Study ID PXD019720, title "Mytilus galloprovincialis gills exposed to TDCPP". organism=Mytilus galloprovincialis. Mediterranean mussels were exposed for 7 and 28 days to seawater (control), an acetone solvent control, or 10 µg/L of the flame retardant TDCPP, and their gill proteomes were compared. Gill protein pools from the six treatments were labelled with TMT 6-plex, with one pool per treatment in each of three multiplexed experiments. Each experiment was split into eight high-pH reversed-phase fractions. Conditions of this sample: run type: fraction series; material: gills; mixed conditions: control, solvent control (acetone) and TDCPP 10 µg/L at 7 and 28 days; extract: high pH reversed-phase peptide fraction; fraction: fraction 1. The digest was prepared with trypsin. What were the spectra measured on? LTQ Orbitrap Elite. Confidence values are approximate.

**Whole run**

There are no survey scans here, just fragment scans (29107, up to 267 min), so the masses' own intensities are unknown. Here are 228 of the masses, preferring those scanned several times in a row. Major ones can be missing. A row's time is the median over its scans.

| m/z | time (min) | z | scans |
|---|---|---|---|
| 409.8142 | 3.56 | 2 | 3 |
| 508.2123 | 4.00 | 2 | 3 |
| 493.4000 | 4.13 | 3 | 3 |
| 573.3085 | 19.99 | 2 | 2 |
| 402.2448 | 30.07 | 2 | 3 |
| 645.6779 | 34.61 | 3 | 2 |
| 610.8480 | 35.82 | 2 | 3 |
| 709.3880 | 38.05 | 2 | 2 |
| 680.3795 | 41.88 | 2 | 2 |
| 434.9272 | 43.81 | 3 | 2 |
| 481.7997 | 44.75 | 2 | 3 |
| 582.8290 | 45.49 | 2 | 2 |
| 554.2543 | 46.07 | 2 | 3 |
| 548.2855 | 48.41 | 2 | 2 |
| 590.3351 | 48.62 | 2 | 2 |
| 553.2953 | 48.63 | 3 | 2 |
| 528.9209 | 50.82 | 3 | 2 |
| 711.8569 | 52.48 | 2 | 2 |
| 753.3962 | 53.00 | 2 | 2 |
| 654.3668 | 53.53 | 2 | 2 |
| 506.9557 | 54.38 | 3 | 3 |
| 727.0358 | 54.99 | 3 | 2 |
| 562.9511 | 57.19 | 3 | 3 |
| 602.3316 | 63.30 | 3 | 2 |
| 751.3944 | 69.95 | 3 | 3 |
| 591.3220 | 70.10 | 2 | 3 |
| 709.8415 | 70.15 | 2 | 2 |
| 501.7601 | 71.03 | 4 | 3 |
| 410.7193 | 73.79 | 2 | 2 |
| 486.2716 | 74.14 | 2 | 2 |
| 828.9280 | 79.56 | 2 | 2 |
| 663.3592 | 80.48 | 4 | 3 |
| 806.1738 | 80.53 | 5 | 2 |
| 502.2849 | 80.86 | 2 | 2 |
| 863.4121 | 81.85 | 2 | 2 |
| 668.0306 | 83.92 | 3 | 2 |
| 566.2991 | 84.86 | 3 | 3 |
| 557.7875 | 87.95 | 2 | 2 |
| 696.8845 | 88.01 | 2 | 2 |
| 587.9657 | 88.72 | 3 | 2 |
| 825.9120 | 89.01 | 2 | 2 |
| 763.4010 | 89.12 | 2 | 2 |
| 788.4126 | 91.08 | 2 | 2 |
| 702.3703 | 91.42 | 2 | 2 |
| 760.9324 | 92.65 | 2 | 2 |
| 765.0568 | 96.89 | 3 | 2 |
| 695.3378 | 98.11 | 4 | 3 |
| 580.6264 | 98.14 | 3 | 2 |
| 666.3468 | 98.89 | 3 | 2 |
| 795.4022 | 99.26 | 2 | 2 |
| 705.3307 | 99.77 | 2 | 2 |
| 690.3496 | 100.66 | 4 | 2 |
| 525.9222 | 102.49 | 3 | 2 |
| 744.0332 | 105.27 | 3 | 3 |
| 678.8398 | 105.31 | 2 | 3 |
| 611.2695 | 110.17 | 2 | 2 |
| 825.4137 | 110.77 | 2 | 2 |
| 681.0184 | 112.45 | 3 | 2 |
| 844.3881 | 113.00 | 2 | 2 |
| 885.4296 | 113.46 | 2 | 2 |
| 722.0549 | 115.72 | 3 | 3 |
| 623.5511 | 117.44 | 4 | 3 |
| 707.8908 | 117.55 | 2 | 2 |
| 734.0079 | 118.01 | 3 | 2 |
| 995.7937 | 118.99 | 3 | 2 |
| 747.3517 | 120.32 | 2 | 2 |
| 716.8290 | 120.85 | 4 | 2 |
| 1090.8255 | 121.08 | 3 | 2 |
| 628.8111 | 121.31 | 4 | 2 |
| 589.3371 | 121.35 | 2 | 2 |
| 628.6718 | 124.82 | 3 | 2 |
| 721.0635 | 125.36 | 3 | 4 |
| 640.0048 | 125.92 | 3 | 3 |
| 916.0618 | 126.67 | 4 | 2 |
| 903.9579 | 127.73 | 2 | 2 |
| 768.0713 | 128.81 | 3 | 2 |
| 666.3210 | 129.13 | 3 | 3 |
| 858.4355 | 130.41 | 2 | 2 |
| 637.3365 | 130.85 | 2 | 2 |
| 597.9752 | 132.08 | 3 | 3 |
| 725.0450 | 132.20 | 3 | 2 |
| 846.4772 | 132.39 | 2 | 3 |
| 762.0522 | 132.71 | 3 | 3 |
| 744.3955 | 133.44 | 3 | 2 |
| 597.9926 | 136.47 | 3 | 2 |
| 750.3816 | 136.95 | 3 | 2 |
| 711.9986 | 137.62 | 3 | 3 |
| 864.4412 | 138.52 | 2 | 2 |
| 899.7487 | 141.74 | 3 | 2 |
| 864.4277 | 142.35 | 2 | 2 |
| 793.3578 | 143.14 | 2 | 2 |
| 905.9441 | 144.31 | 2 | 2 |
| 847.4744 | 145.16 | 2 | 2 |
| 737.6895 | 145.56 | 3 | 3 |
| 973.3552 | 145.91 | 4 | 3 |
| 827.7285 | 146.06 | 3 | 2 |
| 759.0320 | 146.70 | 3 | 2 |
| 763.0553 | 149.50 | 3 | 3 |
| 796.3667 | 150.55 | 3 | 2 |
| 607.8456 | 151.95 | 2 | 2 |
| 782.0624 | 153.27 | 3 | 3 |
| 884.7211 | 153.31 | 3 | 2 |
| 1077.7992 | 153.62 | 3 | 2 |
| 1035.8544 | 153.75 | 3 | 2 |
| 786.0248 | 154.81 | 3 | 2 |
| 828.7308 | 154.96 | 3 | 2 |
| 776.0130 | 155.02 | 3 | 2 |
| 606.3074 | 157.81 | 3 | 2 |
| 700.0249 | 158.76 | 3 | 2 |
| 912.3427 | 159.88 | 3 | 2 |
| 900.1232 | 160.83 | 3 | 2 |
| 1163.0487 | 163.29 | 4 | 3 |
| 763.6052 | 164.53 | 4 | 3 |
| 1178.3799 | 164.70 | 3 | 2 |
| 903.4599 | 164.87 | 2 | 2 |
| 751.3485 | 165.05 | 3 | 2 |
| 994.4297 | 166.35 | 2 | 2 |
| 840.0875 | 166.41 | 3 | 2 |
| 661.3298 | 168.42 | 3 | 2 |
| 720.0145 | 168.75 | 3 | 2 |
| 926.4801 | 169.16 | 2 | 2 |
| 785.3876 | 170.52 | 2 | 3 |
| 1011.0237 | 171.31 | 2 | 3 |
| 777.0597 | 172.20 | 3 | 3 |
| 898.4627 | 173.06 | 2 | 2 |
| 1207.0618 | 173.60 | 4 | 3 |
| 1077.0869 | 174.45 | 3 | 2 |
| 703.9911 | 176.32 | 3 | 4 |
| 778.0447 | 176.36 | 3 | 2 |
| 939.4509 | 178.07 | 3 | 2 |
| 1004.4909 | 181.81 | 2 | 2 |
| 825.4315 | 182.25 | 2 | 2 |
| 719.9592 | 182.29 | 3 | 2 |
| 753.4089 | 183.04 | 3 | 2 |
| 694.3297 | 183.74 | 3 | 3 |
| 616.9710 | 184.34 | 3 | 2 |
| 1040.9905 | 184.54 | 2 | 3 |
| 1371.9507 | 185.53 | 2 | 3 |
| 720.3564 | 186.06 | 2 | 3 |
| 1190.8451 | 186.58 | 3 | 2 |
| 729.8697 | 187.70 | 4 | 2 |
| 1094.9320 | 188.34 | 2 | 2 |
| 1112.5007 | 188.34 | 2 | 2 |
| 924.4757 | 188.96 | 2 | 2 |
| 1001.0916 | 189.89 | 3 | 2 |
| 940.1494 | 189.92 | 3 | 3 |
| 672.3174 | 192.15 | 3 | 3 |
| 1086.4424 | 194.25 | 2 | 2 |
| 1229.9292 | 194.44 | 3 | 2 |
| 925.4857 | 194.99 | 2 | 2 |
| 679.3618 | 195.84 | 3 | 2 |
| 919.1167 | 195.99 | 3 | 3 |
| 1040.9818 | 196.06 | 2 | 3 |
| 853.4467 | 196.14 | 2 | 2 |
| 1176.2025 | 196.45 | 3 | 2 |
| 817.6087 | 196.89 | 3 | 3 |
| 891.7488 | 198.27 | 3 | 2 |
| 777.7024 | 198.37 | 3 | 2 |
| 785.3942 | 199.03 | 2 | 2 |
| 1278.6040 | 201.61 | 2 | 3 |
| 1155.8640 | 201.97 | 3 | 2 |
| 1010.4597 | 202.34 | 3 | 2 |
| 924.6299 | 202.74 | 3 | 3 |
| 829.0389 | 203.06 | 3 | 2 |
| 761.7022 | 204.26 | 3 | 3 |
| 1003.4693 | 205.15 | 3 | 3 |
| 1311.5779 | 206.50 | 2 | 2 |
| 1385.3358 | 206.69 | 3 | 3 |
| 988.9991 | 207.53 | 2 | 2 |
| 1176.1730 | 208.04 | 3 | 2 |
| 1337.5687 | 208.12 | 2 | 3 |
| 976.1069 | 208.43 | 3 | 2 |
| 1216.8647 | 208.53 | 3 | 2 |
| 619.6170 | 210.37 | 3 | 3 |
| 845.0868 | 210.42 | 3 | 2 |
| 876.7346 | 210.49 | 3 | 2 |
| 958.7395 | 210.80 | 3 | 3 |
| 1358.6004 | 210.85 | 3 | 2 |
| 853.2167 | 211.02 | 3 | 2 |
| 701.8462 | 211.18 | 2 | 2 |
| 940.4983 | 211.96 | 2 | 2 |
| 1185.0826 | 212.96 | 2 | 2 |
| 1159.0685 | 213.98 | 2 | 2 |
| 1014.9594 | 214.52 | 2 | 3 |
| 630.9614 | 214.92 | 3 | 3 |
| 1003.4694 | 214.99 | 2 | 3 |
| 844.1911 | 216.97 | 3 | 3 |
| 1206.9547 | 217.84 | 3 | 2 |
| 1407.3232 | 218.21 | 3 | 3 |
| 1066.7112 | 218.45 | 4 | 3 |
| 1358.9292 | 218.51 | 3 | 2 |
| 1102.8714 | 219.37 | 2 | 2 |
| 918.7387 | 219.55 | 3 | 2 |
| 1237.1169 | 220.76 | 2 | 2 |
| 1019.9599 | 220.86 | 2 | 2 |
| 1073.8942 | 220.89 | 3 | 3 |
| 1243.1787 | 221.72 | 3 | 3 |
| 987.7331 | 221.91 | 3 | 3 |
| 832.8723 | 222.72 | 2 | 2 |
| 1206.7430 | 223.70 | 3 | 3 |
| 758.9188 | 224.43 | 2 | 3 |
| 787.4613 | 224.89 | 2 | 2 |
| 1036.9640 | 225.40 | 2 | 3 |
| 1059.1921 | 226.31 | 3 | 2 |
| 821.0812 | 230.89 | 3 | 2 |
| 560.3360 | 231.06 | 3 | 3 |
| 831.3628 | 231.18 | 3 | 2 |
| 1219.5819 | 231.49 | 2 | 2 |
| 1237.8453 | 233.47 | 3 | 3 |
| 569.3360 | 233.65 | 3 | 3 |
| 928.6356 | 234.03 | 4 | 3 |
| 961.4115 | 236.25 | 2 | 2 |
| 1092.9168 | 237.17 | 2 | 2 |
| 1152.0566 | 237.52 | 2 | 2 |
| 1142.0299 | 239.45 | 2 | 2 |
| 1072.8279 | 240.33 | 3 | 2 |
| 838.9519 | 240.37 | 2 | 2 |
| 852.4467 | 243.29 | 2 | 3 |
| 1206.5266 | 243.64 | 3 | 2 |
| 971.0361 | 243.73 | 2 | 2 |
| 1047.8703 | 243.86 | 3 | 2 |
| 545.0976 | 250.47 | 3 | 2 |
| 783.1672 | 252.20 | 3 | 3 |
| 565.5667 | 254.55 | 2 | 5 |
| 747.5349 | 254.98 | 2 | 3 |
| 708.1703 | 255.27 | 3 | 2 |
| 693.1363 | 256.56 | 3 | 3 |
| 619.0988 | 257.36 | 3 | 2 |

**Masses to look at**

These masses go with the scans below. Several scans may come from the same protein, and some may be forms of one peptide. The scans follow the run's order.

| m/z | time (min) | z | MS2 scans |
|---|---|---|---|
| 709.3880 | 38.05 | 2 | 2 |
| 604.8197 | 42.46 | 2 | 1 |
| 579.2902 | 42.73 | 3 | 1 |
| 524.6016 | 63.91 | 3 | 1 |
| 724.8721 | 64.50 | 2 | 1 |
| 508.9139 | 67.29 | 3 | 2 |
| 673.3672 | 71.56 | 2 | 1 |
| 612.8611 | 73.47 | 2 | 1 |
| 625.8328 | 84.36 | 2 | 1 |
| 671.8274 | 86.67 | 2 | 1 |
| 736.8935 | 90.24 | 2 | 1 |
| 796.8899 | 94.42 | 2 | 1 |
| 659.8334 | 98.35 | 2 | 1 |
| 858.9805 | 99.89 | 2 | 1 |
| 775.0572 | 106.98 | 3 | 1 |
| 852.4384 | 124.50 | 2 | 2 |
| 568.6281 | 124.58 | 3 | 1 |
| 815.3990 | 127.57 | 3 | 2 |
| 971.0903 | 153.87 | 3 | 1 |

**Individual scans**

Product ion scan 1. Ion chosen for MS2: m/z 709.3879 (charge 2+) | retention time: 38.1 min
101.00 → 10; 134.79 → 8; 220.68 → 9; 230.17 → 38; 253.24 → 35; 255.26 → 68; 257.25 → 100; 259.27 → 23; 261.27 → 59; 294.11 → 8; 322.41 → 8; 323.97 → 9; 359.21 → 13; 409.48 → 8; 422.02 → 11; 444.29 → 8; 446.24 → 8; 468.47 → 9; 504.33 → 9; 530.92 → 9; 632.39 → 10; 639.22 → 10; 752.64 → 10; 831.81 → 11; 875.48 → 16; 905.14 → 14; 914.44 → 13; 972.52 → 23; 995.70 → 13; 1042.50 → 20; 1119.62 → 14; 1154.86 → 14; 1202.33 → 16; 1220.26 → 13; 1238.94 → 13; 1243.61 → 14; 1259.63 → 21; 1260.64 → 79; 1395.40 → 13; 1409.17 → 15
Annotated peaks:
whole tag 230.17
b(1) 359.21
b(2) 446.24
y(2) 504.33
y(3) 632.39
y(5) 875.48
b(6) 914.44
y(6) 972.52
b(7) 1042.50
Match: [TMT6plex]-ESPENQQK[TMT6plex], probability 90%

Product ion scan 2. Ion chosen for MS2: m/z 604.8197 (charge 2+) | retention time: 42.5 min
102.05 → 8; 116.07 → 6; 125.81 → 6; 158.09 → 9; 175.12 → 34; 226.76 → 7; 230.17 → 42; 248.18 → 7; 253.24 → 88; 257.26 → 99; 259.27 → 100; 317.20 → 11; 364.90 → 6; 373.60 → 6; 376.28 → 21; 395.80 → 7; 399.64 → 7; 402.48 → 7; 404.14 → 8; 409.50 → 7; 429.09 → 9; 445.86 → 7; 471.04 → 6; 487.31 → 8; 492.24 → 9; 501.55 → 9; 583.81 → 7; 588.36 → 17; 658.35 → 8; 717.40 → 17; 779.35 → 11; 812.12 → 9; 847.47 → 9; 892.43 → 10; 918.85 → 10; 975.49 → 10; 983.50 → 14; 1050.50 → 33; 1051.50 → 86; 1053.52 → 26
Annotated peaks:
E immonium 102.05
y(1)-NH3 158.09
y(1) 175.12
whole tag 230.17
b(1) 317.20
b(3) 487.31
y(4) 492.24
b(4) 588.36
b(5) 717.40
y(7) 779.35
y(8) 892.43
Match: [TMT6plex]-SLGTESTER, probability 99%

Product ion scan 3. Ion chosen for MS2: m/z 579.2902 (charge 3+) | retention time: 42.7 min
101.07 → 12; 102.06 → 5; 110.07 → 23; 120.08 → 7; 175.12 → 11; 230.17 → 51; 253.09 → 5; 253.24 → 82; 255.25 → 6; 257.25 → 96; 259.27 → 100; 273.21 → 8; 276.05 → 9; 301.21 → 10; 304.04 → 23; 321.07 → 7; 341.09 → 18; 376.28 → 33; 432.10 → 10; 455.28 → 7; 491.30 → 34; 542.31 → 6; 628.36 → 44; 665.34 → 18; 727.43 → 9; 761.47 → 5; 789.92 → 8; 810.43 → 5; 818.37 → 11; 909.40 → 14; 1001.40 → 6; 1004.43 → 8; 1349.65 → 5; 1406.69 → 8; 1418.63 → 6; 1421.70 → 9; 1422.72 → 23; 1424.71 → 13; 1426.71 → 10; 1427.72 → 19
Annotated peaks:
Q immonium 101.07
E immonium 102.06
F immonium 120.08
y(1) 175.12
whole tag 230.17
a(1) 273.21
b(1) 301.21
b(3) 455.28
b(4) 542.31
y(5) 665.34
b(6)-NH3 810.43
y(7) 909.40
y(12)-NH3 1418.63
Match: [TMT6plex]-APGSEREDSQQFR, probability 90%

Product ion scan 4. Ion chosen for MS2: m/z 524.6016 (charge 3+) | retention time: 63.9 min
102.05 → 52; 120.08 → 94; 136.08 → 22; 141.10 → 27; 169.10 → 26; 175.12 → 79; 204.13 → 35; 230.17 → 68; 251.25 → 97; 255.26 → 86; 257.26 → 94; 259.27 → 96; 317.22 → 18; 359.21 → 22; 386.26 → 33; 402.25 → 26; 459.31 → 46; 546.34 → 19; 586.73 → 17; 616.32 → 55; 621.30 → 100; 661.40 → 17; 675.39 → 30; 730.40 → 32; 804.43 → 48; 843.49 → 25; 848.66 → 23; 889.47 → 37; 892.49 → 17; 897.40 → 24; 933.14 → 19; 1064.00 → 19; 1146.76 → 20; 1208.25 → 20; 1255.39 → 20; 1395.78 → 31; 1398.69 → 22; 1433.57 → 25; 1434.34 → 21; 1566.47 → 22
Annotated peaks:
E immonium 102.05
F immonium 120.08
Y immonium 136.08
y(1) 175.12
whole tag 230.17
b(2) 459.31
b(3) 546.34
y(5) 621.30
b(4) 675.39
b(5) 804.43
y(7) 897.40
Match: TK[TMT6plex]SEEFPAYDR, probability 99%

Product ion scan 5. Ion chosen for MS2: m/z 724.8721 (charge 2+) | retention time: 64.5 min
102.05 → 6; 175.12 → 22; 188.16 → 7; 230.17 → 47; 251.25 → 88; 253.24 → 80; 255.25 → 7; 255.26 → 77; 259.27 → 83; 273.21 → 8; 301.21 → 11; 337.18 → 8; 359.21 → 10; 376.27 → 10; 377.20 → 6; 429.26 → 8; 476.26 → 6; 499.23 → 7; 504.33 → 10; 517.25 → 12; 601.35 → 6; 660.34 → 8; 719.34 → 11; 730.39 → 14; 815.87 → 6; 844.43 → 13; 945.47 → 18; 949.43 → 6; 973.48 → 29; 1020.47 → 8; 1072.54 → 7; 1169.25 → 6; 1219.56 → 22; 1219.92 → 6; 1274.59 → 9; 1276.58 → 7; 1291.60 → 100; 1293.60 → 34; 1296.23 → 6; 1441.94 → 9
Annotated peaks:
E immonium 102.05
y(1) 175.12
whole tag 230.17
a(1) 273.21
b(1) 301.21
y(3) 377.20
b(2) 429.26
y(4) 476.26
b(4) 601.35
y(6) 719.34
b(5) 730.39
b(6) 844.43
a(7) 945.47
y(8) 949.43
b(7) 973.48
y(9) 1020.47
b(8) 1072.54
b(10) 1274.59
Match: [TMT6plex]-AQATENEVMAR, probability 99%

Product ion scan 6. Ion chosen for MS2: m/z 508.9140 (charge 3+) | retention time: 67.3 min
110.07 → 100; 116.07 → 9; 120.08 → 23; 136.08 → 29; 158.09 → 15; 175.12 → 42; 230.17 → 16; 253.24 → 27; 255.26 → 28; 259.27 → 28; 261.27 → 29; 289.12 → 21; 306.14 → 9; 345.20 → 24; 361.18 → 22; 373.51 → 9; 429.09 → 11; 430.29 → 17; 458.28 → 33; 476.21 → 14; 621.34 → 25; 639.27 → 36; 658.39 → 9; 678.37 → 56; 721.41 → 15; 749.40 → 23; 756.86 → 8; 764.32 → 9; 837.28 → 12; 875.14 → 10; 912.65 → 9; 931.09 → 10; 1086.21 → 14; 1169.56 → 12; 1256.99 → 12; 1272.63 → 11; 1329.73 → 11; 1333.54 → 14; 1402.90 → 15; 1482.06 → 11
Annotated peaks:
H immonium 110.07
Y immonium 136.08
y(1)-NH3 158.09
y(1) 175.12
whole tag 230.17
b(1) 345.20
y(3) 361.18
a(2) 430.29
b(2) 458.28
y(4) 476.21
b(3) 621.34
y(5) 639.27
b(4) 678.37
a(5) 721.41
b(5) 749.40
Match: [TMT6plex]-DIYGAHYDEGR, probability 99%

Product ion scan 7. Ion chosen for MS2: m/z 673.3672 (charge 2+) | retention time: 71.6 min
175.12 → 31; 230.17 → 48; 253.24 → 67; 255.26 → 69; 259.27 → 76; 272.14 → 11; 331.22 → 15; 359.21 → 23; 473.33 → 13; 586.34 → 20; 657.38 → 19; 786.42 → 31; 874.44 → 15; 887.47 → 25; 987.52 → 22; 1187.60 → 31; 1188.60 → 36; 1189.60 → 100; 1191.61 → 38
Annotated peaks:
y(1) 175.12
whole tag 230.17
y(2)-NH3 272.14
a(1) 331.22
b(1) 359.21
b(3) 586.34
b(4) 657.38
b(5) 786.42
y(8) 874.44
b(6) 887.47
y(9) 987.52
Match: [TMT6plex]-ELNAETVANR, probability 99%

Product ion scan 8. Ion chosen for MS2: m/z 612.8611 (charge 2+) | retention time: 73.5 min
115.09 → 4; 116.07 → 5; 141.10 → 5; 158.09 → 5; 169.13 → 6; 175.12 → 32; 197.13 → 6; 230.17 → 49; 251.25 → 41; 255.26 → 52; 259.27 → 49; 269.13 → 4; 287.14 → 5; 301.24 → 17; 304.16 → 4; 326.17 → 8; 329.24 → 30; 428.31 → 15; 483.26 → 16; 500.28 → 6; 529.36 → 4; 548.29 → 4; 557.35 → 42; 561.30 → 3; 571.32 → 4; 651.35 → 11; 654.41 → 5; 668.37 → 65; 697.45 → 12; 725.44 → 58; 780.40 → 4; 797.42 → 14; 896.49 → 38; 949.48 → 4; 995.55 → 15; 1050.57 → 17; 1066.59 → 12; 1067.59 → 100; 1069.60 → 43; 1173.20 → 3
Annotated peaks:
y(1)-NH3 158.09
PV-CO internal 169.13
y(1) 175.12
PV internal 197.13
whole tag 230.17
y(2)-NH3 287.14
a(1) 301.24
y(2) 304.16
VEP internal 326.17
b(1) 329.24
b(2) 428.31
y(4)-NH3 483.26
y(4) 500.28
a(3) 529.36
b(3) 557.35
y(5) 571.32
y(6)-NH3 651.35
b(4) 654.41
y(6) 668.37
a(5) 697.45
b(5) 725.44
y(7) 797.42
y(8) 896.49
Match: [TMT6plex]-VVEPAPVER, probability 99%

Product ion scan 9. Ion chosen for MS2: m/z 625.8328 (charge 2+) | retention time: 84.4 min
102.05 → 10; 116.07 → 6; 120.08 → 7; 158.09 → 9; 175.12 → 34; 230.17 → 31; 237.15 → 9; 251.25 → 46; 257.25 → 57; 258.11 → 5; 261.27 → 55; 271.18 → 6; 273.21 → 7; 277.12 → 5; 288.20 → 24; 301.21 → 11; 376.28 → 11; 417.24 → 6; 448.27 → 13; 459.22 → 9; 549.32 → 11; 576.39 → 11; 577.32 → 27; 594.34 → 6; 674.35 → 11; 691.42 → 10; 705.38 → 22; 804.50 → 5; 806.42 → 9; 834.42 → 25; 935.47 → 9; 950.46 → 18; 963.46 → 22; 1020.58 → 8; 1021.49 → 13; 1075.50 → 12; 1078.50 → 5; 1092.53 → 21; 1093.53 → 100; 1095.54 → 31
Annotated peaks:
E immonium 102.05
F immonium 120.08
y(1)-NH3 158.09
y(1) 175.12
whole tag 230.17
y(2)-NH3 271.18
a(1) 273.21
y(2) 288.20
b(1) 301.21
y(3) 417.24
b(2) 448.27
a(3) 549.32
b(3) 577.32
y(5) 674.35
b(4) 705.38
a(5) 806.42
b(5) 834.42
a(6) 935.47
y(7) 950.46
b(6) 963.46
Match: [TMT6plex]-AFEQEELR, probability 99%

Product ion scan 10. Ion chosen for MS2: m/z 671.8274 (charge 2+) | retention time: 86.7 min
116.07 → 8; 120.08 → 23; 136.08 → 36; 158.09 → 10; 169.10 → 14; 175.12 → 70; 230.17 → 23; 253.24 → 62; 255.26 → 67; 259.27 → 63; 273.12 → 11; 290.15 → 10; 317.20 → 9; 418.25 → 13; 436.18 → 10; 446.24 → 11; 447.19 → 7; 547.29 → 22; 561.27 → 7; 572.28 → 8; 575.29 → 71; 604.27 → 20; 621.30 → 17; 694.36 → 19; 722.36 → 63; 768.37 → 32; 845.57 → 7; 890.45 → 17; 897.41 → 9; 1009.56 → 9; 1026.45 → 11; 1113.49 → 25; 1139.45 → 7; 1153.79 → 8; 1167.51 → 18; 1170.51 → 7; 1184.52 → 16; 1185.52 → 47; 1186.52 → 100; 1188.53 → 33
Relative to scan 4, this peptide measures about 229.14 Da lighter. Recurring here: scan 4's y(1), y(5) and y(7). Moved by the same mass: that scan's b(3) to 317.20 (b(1) here), b(4) to 446.24 (b(2) here), b(5) to 575.29 (b(3) here).
Annotated peaks:
F immonium 120.08
Y immonium 136.08
y(1)-NH3 158.09
PA internal 169.10
y(1) 175.12
whole tag 230.17
y(2)-NH3 273.12
y(2) 290.15
b(1) 317.20
a(2) 418.25
y(3)-NH3 436.18
b(2) 446.24
PAYD internal 447.19
a(3) 547.29
b(3) 575.29
y(5)-NH3 604.27
y(5) 621.30
a(4) 694.36
b(4) 722.36
y(6) 768.37
b(6) 890.45
y(7) 897.41
y(8) 1026.45
Match: [TMT6plex]-SEEFPAYDR, probability 99%

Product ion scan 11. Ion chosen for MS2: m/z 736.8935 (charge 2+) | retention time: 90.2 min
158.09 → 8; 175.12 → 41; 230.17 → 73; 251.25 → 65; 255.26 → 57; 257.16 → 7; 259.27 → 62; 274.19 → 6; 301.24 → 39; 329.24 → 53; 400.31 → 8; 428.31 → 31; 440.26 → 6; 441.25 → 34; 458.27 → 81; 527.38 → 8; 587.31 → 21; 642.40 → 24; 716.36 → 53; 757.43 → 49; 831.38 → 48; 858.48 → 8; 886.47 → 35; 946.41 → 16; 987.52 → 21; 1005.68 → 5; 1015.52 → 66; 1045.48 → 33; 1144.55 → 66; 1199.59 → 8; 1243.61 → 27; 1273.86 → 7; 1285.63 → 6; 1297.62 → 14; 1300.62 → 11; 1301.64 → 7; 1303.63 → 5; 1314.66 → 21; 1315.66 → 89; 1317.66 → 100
Annotated peaks:
y(1)-NH3 158.09
y(1) 175.12
whole tag 230.17
y(2)-NH3 257.16
y(2) 274.19
a(1) 301.24
b(1) 329.24
a(2) 400.31
b(2) 428.31
y(4)-H2O 440.26
y(4)-NH3 441.25
y(4) 458.27
b(3) 527.38
y(5) 587.31
b(4) 642.40
y(6) 716.36
b(5) 757.43
y(7) 831.38
a(6) 858.48
b(6) 886.47
y(8) 946.41
a(7) 987.52
b(7) 1015.52
y(9) 1045.48
y(10) 1144.55
b(9) 1199.59
Match: [TMT6plex]-VVVDDEEPSVR, probability 99%

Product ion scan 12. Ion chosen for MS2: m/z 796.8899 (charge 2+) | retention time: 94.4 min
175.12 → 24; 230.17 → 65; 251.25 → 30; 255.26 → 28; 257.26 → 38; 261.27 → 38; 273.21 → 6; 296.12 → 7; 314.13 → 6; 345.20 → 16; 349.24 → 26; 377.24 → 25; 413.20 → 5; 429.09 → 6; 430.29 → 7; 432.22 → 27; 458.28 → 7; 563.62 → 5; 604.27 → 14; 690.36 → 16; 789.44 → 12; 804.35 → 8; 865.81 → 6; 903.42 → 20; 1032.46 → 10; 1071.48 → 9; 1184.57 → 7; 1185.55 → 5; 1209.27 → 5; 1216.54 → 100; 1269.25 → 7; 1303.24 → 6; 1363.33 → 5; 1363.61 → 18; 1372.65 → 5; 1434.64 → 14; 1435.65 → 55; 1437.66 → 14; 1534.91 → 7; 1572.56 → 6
Annotated peaks:
y(1) 175.12
whole tag 230.17
PSE-H2O internal 296.12
PSE internal 314.13
a(1) 349.24
b(1) 377.24
PSEV internal 413.20
y(3) 432.22
y(5) 604.27
b(4) 690.36
b(5) 789.44
y(7) 804.35
y(8) 903.42
y(9) 1032.46
y(11) 1216.54
Match: [TMT6plex]-FPSEVAEGDQER, probability 99%

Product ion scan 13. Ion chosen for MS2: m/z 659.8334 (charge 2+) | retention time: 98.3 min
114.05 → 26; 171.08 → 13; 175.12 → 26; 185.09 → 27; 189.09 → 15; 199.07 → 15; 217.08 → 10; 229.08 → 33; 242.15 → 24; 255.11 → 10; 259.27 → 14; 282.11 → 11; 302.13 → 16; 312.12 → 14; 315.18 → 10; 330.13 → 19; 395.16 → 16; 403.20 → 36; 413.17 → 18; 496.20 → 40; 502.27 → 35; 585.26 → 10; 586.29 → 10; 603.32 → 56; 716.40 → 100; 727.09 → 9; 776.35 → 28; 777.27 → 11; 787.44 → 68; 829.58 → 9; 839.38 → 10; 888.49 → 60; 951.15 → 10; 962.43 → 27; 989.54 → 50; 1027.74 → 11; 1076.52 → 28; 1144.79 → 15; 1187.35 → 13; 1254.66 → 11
Annotated peaks:
b(1) 114.05
y(1) 175.12
DT-CO internal 189.09
DT-H2O internal 199.07
DT internal 217.08
b(2) 229.08
a(3) 302.13
b(3)-H2O 312.12
b(3) 330.13
y(4) 403.20
b(4)-H2O 413.17
y(5) 502.27
y(6)-NH3 586.29
y(6) 603.32
y(7) 716.40
y(8) 787.44
y(9) 888.49
y(10) 989.54
Match: [Acetyl]-ADTTTALTVGGNR, probability 99%

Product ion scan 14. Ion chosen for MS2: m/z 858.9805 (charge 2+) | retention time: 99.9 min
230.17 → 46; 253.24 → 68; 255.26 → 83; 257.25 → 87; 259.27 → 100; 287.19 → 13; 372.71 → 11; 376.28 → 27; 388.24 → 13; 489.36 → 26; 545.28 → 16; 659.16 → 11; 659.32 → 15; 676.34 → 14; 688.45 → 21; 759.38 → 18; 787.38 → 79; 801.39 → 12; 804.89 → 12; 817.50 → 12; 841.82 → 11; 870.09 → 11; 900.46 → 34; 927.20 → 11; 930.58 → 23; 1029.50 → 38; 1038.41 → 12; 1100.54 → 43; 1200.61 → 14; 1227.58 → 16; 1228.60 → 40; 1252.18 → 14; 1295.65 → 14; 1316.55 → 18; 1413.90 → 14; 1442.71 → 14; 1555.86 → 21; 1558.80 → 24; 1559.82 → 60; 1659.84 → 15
Annotated peaks:
whole tag 230.17
b(1) 287.19
y(1) 376.28
a(2) 388.24
y(2) 489.36
b(3) 545.28
b(4) 659.32
y(4) 688.45
a(5) 759.38
b(5) 787.38
y(5) 817.50
b(6) 900.46
y(6) 930.58
b(7) 1029.50
b(8) 1100.54
a(9) 1200.61
b(9) 1228.60
Match: [TMT6plex]-GEENQIEAQIK[TMT6plex], probability 99%

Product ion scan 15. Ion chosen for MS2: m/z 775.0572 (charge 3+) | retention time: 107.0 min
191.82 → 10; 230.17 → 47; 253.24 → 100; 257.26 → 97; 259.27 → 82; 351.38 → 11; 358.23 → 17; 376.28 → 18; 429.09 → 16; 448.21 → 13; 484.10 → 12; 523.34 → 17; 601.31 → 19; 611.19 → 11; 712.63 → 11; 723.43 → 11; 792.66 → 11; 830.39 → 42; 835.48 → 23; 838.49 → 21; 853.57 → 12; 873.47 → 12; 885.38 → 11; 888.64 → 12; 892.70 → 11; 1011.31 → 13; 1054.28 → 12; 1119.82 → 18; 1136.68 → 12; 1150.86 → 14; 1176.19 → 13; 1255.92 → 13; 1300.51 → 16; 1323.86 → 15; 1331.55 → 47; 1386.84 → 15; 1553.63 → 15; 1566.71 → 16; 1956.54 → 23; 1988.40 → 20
Annotated peaks:
whole tag 230.17
b(1) 358.23
y(1) 376.28
y(2) 523.34
b(3) 601.31
y(4) 723.43
b(6) 830.39
b(10) 1331.55
Match: [TMT6plex]-QQDGGDQEEDLREAFK[TMT6plex], probability 90%

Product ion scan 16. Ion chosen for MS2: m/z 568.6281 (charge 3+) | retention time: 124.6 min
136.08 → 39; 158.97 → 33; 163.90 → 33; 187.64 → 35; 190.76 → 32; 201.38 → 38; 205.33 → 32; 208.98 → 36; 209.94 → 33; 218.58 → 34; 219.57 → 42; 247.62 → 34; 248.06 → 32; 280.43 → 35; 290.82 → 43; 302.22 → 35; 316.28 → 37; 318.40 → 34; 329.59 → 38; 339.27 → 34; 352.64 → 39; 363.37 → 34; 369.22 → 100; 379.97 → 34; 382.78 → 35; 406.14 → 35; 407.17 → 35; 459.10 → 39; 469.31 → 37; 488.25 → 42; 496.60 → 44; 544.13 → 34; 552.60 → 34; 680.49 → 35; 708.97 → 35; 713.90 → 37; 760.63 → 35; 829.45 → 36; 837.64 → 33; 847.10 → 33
Annotated peaks:
Y immonium 136.08
y(3) 369.22
b(2) 488.25
b(5) 829.45
Match: [TMT6plex]-EEIVEVYEDPPR, probability 35%

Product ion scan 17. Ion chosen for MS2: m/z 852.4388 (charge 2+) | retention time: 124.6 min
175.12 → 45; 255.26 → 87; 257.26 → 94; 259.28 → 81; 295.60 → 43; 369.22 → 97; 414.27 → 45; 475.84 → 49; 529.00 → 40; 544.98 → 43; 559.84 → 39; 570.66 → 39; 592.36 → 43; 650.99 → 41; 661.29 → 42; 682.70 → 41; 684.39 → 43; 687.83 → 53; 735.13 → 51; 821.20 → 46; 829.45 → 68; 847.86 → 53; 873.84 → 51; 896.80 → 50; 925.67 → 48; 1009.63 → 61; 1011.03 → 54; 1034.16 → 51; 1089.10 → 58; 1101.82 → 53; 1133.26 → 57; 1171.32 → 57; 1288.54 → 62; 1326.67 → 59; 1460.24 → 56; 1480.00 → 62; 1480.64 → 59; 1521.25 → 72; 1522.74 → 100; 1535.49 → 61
Annotated peaks:
y(1) 175.12
y(3) 369.22
b(5) 829.45
Match: [TMT6plex]-EEIVEVYEDPPR, probability 40%

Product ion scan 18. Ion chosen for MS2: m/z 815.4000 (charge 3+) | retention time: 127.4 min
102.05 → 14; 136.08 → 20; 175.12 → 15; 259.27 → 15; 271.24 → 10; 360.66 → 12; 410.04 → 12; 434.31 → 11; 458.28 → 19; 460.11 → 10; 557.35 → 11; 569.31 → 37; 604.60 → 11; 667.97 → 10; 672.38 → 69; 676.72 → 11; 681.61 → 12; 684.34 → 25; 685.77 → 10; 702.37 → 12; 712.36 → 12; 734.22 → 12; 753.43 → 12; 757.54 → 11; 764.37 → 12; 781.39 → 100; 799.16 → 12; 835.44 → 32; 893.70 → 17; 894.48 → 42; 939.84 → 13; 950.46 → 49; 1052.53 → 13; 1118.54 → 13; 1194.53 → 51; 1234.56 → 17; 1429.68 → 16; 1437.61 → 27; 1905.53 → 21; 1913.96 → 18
Annotated peaks:
E immonium 102.05
Y immonium 136.08
y(1) 175.12
b(2) 458.28
b(3) 557.35
y(5) 569.31
b(4) 672.38
y(6) 684.34
y(7)-NH3 764.37
y(7) 781.39
b(5) 835.44
y(8) 894.48
b(6) 950.46
b(8) 1194.53
b(10) 1437.61
Match: [TMT6plex]-EVVDYDEDENILPDGTVHR, probability 99%

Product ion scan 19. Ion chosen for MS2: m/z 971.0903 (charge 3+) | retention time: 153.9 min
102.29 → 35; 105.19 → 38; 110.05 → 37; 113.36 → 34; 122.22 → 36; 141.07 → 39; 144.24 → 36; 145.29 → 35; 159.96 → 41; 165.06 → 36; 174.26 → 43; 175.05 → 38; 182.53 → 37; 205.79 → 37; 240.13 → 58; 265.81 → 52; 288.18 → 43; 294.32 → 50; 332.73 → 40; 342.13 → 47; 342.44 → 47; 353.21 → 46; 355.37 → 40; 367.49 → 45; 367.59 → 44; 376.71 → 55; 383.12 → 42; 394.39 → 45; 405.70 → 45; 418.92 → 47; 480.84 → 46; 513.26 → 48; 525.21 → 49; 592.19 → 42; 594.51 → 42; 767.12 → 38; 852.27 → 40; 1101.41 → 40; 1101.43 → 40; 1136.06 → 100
Annotated peaks: none made
Match: none found

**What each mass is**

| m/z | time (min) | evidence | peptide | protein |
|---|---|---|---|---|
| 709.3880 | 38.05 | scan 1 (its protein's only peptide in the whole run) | [TMT6plex]-ESPENQQK[TMT6plex] | RRM domain-containing protein (A0A8B6DTR2) (rests on one peptide) |
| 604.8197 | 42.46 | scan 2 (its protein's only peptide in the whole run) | [TMT6plex]-SLGTESTER | Uncharacterized protein (A0A8B6HCY5) (rests on one peptide) |
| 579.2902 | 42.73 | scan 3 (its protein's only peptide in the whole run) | [TMT6plex]-APGSEREDSQQFR | RING finger protein unkempt (A0A8B6DLM9) (rests on one peptide) |
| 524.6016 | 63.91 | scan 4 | TK[TMT6plex]SEEFPAYDR | Microtubule-associated protein Jupiter (A0A8B6CE16) |
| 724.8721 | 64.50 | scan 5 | [TMT6plex]-AQATENEVMAR | Cilia- and flagella-associated protein 58 central coiled coil domain-containing protein (A0A8B6DMR2) |
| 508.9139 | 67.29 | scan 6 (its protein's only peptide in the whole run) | [TMT6plex]-DIYGAHYDEGR | FAD dependent oxidoreductase domain-containing protein (A0A8B6E619) (rests on one peptide) |
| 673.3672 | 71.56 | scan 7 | [TMT6plex]-ELNAETVANR | Cilia- and flagella-associated protein 58 central coiled coil domain-containing protein (A0A8B6DMR2) |
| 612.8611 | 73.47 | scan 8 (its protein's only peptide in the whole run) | [TMT6plex]-VVEPAPVER | Uncharacterized protein (A0A8B6CUP4) (rests on one peptide) |
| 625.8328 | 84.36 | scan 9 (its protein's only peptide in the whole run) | [TMT6plex]-AFEQEELR | Poly [ADP-ribose] polymerase (A0A8B6D7V5) (rests on one peptide) |
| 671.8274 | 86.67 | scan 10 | [TMT6plex]-SEEFPAYDR | Microtubule-associated protein Jupiter (A0A8B6CE16) |
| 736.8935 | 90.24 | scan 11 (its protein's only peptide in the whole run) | [TMT6plex]-VVVDDEEPSVR | Collagen, type IV, alpha (A0A8B6EZ83) (rests on one peptide) |
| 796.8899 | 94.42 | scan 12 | [TMT6plex]-FPSEVAEGDQER | Pericentriolar material 1 protein (A0A8B6DK06) |
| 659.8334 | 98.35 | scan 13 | [Acetyl]-ADTTTALTVGGNR | T-complex protein 1 subunit alpha (A0A8B6DIG2) |
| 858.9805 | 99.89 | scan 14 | [TMT6plex]-GEENQIEAQIK[TMT6plex] | T-complex protein 1 subunit theta (A0A8B6CDY5) |
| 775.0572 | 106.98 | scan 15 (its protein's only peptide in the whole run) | [TMT6plex]-QQDGGDQEEDLREAFK[TMT6plex] | EF-hand domain-containing protein (A0A8B6FTZ1) (rests on one peptide) |
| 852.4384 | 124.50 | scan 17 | [TMT6plex]-EEIVEVYEDPPR (only a guess) | Uncharacterized protein (A0A8B6EPN5), if the peptide is right |
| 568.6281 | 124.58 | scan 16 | [TMT6plex]-EEIVEVYEDPPR (only a guess) | Uncharacterized protein (A0A8B6EPN5), if the peptide is right |
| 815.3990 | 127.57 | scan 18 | [TMT6plex]-EVVDYDEDENILPDGTVHR | Uncharacterized protein (A0A8B6EPN5) |
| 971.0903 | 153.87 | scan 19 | unknown | - |

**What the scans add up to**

- Scans 4 and 10: 2 peptides of Microtubule-associated protein Jupiter (MGAL_10B036561, A0A8B6CE16). These scans cover residues 474-484 of its 609 residues.
- Scans 5 and 7: 2 peptides of Cilia- and flagella-associated protein 58 central coiled coil domain-containing protein (MGAL_10B020598, A0A8B6DMR2). These scans cover residues 73-82 and 107-117 of its 866 residues.